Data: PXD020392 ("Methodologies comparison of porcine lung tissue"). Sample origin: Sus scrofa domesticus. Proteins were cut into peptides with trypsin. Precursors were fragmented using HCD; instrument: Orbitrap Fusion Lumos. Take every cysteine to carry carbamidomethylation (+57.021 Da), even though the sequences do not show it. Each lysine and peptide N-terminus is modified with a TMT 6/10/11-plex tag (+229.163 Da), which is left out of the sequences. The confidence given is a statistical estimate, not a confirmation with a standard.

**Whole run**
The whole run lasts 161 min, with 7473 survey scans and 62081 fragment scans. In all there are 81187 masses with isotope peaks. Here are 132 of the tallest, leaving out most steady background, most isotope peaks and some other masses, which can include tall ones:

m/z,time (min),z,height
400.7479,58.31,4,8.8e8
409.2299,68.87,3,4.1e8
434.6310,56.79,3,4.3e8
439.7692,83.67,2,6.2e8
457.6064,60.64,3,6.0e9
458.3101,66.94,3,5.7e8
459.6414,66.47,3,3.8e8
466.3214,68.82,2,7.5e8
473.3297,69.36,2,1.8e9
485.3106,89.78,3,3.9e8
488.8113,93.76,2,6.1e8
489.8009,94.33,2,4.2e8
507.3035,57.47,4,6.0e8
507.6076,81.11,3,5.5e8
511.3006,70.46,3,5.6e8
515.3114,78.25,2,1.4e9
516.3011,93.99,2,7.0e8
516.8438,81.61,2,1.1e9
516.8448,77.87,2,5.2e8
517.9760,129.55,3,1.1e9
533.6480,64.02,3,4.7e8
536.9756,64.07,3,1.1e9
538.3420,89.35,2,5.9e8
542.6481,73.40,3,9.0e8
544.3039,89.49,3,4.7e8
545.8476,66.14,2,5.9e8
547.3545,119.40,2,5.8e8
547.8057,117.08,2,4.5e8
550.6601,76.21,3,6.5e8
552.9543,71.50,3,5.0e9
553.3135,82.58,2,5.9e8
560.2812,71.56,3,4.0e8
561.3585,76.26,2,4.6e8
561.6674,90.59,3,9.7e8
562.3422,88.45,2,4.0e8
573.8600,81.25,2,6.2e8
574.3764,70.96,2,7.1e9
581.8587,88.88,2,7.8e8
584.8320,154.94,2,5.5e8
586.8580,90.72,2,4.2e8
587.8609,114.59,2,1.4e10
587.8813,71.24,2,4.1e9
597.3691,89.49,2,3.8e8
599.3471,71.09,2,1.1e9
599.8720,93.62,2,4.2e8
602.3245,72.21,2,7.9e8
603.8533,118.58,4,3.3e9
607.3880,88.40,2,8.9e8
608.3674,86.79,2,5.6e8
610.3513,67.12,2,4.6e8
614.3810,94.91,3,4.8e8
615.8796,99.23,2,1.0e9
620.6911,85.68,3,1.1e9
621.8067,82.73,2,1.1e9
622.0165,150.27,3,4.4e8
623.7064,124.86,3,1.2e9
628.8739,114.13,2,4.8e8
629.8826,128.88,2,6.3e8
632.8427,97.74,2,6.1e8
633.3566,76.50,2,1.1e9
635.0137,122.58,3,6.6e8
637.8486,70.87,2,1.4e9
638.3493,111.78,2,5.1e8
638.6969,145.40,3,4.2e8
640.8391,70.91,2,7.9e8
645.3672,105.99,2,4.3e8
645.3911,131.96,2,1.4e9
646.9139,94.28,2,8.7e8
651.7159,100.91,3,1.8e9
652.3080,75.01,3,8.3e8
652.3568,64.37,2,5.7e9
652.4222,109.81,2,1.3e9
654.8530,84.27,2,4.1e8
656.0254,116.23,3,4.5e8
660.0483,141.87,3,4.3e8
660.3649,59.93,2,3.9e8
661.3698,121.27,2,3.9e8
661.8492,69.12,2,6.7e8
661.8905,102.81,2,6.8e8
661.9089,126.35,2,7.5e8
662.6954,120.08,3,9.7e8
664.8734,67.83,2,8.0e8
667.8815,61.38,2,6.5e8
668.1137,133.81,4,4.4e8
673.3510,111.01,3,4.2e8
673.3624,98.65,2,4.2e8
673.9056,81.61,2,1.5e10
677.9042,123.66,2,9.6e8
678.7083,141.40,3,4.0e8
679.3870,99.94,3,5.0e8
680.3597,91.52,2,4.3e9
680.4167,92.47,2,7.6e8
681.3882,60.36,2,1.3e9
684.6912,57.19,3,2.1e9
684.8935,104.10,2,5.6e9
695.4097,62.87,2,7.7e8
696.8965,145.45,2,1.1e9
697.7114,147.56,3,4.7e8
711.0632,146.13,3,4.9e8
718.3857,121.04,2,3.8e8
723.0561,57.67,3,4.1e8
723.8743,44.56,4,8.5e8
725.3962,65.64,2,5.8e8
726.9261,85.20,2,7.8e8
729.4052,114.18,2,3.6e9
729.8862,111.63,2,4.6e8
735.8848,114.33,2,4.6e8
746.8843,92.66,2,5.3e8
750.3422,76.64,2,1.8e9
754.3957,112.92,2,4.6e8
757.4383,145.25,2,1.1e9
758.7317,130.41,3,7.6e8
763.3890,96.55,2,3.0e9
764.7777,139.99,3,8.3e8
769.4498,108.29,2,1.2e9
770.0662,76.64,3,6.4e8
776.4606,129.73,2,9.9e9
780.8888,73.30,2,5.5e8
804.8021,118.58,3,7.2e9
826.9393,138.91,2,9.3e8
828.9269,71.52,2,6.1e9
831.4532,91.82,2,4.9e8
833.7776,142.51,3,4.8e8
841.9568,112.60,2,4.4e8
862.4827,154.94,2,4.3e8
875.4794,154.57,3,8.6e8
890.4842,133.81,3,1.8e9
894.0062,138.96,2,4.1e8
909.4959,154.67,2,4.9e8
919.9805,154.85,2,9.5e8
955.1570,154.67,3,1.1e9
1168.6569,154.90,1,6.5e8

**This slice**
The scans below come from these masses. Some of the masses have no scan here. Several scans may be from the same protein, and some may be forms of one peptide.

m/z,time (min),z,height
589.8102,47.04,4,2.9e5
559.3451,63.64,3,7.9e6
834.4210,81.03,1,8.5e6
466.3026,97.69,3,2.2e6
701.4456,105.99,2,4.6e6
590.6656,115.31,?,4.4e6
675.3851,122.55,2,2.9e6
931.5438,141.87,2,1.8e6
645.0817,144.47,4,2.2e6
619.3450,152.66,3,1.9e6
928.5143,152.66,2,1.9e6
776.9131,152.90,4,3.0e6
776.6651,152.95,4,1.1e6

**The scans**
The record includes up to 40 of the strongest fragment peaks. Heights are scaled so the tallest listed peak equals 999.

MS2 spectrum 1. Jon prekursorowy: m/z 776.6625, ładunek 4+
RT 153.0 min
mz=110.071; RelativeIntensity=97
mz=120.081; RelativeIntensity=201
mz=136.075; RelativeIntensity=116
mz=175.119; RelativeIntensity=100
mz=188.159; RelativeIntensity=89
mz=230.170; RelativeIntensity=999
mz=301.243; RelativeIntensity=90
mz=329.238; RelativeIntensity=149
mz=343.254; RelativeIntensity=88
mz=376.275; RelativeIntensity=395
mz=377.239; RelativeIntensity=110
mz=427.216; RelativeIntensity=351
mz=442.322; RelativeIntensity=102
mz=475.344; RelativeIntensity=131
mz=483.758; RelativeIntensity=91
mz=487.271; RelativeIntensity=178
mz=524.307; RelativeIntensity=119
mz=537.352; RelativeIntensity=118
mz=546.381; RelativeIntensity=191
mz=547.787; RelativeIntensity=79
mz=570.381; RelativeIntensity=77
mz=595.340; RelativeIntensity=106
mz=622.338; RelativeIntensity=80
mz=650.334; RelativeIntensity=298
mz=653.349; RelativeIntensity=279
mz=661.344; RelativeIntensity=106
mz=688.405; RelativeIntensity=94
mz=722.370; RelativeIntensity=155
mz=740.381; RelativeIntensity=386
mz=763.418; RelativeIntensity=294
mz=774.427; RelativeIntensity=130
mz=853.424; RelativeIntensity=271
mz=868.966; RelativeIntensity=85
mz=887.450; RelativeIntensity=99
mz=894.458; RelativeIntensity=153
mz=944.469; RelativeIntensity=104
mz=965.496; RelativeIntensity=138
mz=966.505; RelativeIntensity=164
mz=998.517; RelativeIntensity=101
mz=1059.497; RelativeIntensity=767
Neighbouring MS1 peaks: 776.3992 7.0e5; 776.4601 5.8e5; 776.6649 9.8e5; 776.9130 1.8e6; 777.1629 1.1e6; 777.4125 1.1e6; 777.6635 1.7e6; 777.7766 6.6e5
Likeliest peptide: EQYLMAIADKDQQLSHLQNLMR - fairly high
From: Golgin B1 (GOLGB1, A0A0B8RVV9)
Annotated peaks:
y1+ 175.119
y5+ 661.344
y6+ 774.427
y8+ 998.517
b2+ 487.271
b3+ 650.334
b4+ 763.418
b5+ 894.458
b6+ 965.496
b11++ 868.966
y9-NH3++ 547.787
a3+ 622.338
imm H 110.071
imm Y 136.075
intact tag 230.170
b6+ iso1 966.505

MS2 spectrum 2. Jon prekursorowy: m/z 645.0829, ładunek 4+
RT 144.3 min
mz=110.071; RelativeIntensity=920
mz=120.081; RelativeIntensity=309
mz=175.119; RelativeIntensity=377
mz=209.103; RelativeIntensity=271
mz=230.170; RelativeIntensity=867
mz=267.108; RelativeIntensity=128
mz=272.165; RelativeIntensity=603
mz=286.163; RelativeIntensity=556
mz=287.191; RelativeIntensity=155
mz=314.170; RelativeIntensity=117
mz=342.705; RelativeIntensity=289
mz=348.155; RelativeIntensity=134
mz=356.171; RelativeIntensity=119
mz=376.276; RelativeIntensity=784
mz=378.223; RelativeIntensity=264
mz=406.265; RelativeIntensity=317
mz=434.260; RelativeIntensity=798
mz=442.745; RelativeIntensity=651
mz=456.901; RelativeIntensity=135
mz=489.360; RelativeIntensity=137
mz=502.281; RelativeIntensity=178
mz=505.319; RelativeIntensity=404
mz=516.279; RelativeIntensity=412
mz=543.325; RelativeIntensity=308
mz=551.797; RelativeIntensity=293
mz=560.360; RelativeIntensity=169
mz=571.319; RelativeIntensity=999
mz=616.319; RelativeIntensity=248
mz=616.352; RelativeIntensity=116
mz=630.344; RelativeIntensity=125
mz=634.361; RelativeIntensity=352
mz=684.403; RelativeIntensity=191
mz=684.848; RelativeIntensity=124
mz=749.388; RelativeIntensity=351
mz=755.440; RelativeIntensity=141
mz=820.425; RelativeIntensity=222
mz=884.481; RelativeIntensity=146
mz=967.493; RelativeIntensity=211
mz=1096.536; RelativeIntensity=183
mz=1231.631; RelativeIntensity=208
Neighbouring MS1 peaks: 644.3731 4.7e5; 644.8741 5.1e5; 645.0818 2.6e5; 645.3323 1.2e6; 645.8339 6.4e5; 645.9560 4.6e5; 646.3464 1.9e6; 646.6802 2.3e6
Likeliest peptide: GFHLAEFAEHLEFADEEK - high
From: Polynucleotide 5'-hydroxyl-kinase NOL9 (A0A480M1S2)
Annotated peaks:
y1+ 376.276
y2+ 505.319
y3+ 634.361
y4+ 749.388
y5+ 820.425
y6+ 967.493
y7+ 1096.536
b1+ 287.191
b2+ 434.260
b3+ 571.319
b3++ 286.163
b4+ 684.403
b4++ 342.705
b5+ 755.440
b5++ 378.223
b6+ 884.481
b6++ 442.745
b7++ 516.279
b8++ 551.797
b9+ 1231.631
b9++ 616.319
b10++ 684.848
b10+++ 456.901
y3-H2O+ 616.352
a2+ 406.265
a3+ 543.325
int. EH 267.108
int. LAE 314.170
int. AEF 348.155
imm H 110.071
imm F 120.081
intact tag 230.170

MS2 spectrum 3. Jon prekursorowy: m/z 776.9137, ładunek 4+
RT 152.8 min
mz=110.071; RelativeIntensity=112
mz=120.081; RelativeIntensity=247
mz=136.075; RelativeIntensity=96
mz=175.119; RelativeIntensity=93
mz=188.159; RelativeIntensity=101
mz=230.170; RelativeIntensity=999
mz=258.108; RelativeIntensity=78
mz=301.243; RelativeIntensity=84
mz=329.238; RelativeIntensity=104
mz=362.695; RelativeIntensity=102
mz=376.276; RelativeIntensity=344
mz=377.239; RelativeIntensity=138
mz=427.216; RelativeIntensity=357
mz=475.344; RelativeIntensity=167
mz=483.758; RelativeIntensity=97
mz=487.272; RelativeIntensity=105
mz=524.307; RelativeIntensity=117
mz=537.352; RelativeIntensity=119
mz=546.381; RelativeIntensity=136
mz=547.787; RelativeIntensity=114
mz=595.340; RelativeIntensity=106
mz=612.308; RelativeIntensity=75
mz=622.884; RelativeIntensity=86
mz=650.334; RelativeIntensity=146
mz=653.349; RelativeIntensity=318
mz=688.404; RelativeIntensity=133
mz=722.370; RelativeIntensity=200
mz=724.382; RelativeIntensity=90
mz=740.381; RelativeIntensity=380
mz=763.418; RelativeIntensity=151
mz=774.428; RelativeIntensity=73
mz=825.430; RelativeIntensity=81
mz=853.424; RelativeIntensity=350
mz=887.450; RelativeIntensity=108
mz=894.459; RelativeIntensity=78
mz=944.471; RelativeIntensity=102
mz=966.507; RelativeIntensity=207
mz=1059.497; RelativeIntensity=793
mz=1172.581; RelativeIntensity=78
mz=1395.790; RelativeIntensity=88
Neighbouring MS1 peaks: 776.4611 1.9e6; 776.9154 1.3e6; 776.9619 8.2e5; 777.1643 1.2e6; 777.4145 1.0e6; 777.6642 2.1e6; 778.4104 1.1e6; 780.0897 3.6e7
Likeliest peptide: EQYLMAIADKDQ[Deamidated]QLSHLQNLMR - very low; EQYLMAIADKDQQ[Deamidated]LSHLQNLMR - very low; EQYLMAIADKDQQLSHLQNLMR at M+1 - very low
The extra dalton could be deamidation or an isotope peak.
From: Golgin B1 (GOLGB1, A0A0B8RVV9), if the peptide is right
Annotated peaks (best match):
y1+ 175.119
y6+ 774.428
b2+ 487.272
b3+ 650.334
b4+ 763.418
b5+ 894.459
y9-NH3++ 547.787
imm H 110.071
imm Y 136.075
intact tag 230.170

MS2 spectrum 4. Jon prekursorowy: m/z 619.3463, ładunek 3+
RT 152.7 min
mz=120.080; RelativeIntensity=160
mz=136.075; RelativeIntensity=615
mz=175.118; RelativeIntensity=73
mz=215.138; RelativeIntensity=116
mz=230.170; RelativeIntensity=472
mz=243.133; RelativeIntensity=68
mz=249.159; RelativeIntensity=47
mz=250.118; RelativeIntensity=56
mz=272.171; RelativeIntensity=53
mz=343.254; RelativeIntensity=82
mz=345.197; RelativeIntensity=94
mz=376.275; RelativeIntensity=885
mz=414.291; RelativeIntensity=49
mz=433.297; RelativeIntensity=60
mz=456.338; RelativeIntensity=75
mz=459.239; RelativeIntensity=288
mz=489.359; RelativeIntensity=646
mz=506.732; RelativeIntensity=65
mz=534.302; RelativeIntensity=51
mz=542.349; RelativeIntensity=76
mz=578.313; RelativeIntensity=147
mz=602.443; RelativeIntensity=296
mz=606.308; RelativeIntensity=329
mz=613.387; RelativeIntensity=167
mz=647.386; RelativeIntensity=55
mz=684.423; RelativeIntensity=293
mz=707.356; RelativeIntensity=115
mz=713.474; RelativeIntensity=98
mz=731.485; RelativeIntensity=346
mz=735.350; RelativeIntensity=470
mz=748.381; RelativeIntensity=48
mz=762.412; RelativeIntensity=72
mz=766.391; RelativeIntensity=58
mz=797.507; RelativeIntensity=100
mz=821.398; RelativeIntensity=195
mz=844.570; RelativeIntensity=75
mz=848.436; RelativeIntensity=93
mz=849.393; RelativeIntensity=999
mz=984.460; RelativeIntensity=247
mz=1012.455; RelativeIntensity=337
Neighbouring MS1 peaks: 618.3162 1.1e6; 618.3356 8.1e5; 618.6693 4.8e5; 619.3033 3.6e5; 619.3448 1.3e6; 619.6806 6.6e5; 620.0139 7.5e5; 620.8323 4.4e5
Likeliest peptide: DNFENYIEIIK - high
From: Polynucleotide 5'-hydroxyl-kinase NOL9 (A0A480M1S2)
Annotated peaks:
y1+ 376.275
y2+ 489.359
y3+ 602.443
y4+ 731.485
y5+ 844.570
b1+ 345.197
b2+ 459.239
b3+ 606.308
b4+ 735.350
b5+ 849.393
b6+ 1012.455
y4-H2O+ 713.474
a3+ 578.313
a4+ 707.356
a5+ 821.398
a6+ 984.460
int. IE-CO 215.138
int. IE 243.133
imm F 120.080
imm Y 136.075
intact tag 230.170

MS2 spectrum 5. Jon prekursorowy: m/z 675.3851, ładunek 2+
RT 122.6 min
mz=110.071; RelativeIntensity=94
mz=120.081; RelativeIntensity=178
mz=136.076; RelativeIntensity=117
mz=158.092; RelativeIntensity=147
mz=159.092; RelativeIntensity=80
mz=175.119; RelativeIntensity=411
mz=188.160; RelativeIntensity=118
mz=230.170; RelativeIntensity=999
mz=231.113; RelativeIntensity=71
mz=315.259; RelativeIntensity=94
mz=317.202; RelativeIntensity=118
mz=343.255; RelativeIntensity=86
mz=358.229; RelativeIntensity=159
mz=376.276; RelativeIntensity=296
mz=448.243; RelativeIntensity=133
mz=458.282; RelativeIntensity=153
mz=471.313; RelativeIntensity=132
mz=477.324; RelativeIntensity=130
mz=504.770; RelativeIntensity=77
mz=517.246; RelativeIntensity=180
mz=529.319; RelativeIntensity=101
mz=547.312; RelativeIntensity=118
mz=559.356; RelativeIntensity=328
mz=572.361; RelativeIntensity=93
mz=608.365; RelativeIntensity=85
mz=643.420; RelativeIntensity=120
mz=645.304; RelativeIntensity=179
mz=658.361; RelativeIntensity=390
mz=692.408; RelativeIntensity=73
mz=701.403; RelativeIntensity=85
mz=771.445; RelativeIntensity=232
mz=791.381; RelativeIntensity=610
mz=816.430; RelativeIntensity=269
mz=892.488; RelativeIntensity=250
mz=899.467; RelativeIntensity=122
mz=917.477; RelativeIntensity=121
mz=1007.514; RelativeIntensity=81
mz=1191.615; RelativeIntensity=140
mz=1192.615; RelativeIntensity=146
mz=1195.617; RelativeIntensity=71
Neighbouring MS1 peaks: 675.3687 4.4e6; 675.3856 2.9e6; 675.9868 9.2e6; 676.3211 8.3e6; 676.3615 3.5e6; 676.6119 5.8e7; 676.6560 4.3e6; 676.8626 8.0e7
Likeliest peptide: LDAELIQYR - high
From: Golgin B1 (GOLGB1, A0A0B8RVV9)
Annotated peaks:
y1+ 175.119
y5+ 692.408
y7+ 892.488
y8+ 1007.514
b1+ 343.255
b2+ 458.282
b3+ 529.319
b4+ 658.361
b5+ 771.445
y1-NH3+ 158.092
a1+ 315.259
imm Y 136.076
intact tag 230.170

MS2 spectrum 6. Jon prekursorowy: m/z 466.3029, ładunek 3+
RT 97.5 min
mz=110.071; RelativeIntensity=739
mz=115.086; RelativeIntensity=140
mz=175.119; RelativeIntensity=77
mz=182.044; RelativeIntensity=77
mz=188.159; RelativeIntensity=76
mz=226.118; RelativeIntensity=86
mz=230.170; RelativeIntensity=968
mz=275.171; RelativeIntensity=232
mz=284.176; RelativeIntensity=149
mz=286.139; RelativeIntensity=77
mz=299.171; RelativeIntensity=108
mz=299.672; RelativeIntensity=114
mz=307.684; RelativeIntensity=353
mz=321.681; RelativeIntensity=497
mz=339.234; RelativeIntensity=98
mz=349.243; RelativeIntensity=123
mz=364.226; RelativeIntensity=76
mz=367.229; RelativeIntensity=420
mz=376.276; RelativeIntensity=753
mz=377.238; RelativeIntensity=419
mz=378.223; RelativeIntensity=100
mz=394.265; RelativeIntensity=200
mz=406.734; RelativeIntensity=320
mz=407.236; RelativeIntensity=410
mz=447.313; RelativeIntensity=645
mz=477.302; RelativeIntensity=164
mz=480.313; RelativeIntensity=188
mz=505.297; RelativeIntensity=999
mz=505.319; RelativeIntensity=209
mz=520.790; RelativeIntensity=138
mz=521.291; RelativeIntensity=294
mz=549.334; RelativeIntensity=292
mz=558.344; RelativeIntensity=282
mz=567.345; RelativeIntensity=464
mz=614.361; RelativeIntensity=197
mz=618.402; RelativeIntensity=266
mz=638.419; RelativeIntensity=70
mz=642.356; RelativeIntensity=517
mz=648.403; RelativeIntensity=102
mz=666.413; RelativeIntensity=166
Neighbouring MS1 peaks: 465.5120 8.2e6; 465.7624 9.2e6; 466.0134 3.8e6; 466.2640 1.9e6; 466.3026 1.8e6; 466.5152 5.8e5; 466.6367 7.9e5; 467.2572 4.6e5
Likeliest peptide: HLSVILEK - high
From: Golgin B1 (GOLGB1, A0A0B8RVV9)
Annotated peaks:
y1+ 376.276
y2+ 505.319
y3+ 618.402
b1+ 367.229
b2+ 480.313
b3+ 567.345
b3++ 284.176
b4+ 666.413
b3-H2O+ 549.334
b3-H2O++ 275.171
b4-H2O+ 648.403
a1+ 339.234
a4+ 638.419
imm H 110.071
intact tag 230.170

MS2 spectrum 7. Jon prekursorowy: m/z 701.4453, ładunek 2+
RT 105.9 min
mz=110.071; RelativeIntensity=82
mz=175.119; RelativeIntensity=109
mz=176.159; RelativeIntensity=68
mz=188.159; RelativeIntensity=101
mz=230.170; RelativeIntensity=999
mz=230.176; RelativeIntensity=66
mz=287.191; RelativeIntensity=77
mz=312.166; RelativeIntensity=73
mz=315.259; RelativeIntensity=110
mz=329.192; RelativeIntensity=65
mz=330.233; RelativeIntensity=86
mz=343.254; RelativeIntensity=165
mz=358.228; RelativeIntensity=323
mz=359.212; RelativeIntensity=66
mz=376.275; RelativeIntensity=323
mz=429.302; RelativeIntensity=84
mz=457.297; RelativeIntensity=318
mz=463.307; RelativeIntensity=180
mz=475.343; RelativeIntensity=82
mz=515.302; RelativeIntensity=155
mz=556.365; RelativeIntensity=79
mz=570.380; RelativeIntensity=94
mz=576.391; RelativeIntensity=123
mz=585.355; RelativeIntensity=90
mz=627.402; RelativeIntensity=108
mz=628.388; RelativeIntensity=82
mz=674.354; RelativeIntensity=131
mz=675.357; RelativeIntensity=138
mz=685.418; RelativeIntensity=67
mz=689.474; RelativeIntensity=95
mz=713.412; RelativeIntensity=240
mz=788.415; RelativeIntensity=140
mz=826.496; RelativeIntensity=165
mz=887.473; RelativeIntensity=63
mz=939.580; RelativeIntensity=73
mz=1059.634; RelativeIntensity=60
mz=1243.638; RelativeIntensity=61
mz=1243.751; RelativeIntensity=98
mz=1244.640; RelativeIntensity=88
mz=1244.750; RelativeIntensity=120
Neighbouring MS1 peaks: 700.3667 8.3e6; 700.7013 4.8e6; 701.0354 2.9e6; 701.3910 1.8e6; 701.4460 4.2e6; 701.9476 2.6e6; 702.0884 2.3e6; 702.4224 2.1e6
Likeliest peptide: LNQQLLSK - high
From: Golgin B1 (GOLGB1, A0A0B8RVV9)
Annotated peaks:
y1+ 376.275
y2+ 463.307
y3+ 576.391
y4+ 689.474
y7+ 1059.634
b1+ 343.254
b2+ 457.297
b3+ 585.355
b4+ 713.412
b5+ 826.496
b6+ 939.580
a1+ 315.259
a2+ 429.302
a4+ 685.418
intact tag 230.170

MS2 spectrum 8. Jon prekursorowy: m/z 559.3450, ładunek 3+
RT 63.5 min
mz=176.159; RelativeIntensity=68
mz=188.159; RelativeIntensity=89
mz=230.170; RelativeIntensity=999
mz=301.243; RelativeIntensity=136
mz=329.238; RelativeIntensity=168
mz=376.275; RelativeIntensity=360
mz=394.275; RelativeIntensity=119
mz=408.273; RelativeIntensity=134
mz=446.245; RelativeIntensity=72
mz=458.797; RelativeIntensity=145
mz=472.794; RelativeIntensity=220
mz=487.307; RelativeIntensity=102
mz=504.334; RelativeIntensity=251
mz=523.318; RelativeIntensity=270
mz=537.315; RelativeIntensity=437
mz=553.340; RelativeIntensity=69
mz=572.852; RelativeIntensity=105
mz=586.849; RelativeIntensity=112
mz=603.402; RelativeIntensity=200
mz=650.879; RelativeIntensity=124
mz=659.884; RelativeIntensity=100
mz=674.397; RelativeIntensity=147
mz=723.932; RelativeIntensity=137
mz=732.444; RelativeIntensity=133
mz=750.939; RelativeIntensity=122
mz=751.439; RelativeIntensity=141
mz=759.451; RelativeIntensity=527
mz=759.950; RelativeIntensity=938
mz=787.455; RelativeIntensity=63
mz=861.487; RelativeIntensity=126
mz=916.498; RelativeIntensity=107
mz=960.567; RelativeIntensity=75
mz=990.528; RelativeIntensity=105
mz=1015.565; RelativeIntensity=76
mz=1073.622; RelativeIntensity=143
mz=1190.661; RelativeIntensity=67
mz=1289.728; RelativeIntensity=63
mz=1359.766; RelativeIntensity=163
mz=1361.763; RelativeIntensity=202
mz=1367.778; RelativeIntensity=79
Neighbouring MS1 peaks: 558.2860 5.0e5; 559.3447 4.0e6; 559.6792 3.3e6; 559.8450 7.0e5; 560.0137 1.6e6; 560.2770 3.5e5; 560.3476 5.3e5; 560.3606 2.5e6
Likeliest peptide: VKEEEVQK - high
From: Golgin B1 (GOLGB1, A0A0B8RVV9)
Annotated peaks:
y1+ 376.275
y2+ 504.334
y3+ 603.402
y4+ 732.444
y5+ 861.487
y6+ 990.528
y7++ 674.397
b1+ 329.238
b3++ 408.273
b4++ 472.794
b5+ 1073.622
b5++ 537.315
b6++ 586.849
b7++ 650.879
y2-NH3+ 487.307
a1+ 301.243
precursor-H2O+++ 553.340
intact tag 230.170

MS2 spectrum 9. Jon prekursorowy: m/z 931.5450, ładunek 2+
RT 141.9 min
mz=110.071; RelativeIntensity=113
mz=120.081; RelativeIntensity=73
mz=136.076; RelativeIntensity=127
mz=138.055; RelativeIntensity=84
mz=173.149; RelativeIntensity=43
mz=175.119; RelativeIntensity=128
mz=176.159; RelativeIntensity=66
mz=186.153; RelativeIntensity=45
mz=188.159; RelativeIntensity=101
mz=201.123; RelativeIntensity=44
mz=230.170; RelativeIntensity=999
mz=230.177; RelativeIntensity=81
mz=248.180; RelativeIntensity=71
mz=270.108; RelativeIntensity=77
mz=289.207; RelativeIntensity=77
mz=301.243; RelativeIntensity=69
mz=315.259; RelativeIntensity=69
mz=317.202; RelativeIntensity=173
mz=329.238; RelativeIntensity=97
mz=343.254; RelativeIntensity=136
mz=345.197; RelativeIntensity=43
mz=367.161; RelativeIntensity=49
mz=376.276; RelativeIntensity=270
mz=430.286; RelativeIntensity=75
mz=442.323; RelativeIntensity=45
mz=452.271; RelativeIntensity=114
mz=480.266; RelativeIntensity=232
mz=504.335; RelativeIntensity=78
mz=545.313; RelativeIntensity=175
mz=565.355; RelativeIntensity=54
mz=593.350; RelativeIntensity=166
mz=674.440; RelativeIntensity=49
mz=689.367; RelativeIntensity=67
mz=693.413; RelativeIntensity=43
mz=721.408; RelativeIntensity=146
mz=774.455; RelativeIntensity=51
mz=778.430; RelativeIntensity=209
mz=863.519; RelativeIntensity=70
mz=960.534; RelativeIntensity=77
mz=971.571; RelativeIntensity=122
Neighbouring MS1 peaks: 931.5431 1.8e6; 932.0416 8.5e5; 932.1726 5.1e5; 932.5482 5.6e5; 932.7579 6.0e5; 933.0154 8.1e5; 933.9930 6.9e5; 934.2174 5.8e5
Likeliest peptide: unidentified

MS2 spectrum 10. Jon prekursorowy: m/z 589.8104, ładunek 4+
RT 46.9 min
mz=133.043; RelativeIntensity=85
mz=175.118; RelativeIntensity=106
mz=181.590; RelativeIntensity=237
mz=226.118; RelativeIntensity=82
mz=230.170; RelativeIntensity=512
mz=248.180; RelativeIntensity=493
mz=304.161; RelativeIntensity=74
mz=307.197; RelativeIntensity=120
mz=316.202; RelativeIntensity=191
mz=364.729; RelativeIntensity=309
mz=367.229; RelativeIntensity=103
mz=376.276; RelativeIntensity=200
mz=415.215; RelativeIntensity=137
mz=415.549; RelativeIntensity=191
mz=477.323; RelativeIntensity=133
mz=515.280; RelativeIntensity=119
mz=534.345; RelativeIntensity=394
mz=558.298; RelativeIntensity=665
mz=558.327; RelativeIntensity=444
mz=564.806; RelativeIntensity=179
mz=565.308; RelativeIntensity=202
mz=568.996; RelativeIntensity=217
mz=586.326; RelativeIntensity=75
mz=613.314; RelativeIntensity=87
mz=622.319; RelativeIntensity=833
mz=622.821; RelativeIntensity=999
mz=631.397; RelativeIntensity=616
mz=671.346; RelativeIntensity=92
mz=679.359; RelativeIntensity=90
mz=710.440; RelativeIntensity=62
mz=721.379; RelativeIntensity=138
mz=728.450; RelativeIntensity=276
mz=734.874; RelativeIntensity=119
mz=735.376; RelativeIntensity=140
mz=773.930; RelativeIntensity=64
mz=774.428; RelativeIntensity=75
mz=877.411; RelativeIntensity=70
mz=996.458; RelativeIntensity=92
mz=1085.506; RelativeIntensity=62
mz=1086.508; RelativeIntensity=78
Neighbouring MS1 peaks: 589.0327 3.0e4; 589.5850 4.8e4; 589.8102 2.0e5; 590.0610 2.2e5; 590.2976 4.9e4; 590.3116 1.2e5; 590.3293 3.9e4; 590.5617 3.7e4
Likeliest peptide: not identified

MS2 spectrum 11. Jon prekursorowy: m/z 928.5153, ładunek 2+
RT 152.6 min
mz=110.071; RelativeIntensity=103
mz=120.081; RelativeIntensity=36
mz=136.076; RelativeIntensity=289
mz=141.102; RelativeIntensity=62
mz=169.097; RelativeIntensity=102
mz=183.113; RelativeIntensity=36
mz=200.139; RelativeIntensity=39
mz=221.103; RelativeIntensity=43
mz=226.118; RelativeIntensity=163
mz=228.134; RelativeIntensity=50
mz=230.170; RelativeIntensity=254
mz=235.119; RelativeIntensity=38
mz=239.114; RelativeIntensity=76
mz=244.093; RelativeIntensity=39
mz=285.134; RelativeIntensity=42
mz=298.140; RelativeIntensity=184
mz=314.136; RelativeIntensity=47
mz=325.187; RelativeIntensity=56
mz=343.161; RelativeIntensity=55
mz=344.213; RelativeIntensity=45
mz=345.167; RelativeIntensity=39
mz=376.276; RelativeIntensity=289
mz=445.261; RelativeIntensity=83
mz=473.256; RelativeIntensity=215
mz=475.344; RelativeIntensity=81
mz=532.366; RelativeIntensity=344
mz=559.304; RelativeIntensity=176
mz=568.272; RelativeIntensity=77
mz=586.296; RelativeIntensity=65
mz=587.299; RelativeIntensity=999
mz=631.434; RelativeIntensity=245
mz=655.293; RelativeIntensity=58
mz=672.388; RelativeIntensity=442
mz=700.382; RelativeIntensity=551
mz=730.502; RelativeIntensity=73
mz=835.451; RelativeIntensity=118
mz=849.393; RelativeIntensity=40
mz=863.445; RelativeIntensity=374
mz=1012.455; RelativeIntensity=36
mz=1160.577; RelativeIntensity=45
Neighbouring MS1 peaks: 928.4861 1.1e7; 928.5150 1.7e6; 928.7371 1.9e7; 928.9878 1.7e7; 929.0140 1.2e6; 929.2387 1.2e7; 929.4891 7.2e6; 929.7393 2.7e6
The same neutral mass as scan 4, at another charge and at about the same time. Shared peaks include that scan's b5+, b6+ and y1+.
Likeliest peptide: DNFENYIEIIK - fairly high
From: Polynucleotide 5'-hydroxyl-kinase NOL9 (A0A480M1S2)
Annotated peaks:
y1+ 376.276
b5+ 849.393
b6+ 1012.455
imm F 120.081
imm Y 136.076
intact tag 230.170
Probably mixed in: GGENIYPAELEDFFHTHPQVQDVQVVGVK/4 at m/z 928.49, with b2+ 344.213, b3+ 473.256, y2+ 475.344, y3+ 532.366, b4+ 587.299, y4+ 631.434, b5+ 700.382, y5+ 730.502, b6+ 863.445, b9+ 1160.577

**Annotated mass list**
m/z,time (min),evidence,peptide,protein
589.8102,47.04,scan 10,no label,-
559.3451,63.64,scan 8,VKEEEVQK,GOLGB1
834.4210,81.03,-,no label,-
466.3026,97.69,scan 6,HLSVILEK,GOLGB1
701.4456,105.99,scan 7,LNQQLLSK,GOLGB1
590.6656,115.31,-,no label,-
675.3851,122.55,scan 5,LDAELIQYR,GOLGB1
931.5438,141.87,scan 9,no label,-
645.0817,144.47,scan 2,GFHLAEFAEHLEFADEEK,Polynucleotide 5'-hydroxyl-kinase NOL9 (A0A480M1S2)
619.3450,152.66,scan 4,DNFENYIEIIK,Polynucleotide 5'-hydroxyl-kinase NOL9 (A0A480M1S2)
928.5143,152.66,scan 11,DNFENYIEIIK,Polynucleotide 5'-hydroxyl-kinase NOL9 (A0A480M1S2)
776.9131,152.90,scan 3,EQYLMAIADKDQ[Deamidated]QLSHLQNLMR (only a guess),"GOLGB1, if the peptide is right"
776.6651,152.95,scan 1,EQYLMAIADKDQQLSHLQNLMR,GOLGB1

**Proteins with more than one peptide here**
- Scans 1, 5, 6, 7 and 8: 5 peptides of Golgin B1 (GOLGB1, A0A0B8RVV9). These scans cover residues 2454-2461, 2496-2504, 2603-2610, 2774-2781 and 2936-2957 of its 3231 residues. Scan 3 may belong here too.
- Scans 2, 4 and 11: 2 peptides of Polynucleotide 5'-hydroxyl-kinase NOL9 (A0A480M1S2). These scans cover residues 373-383 and 460-477 of its 694 residues.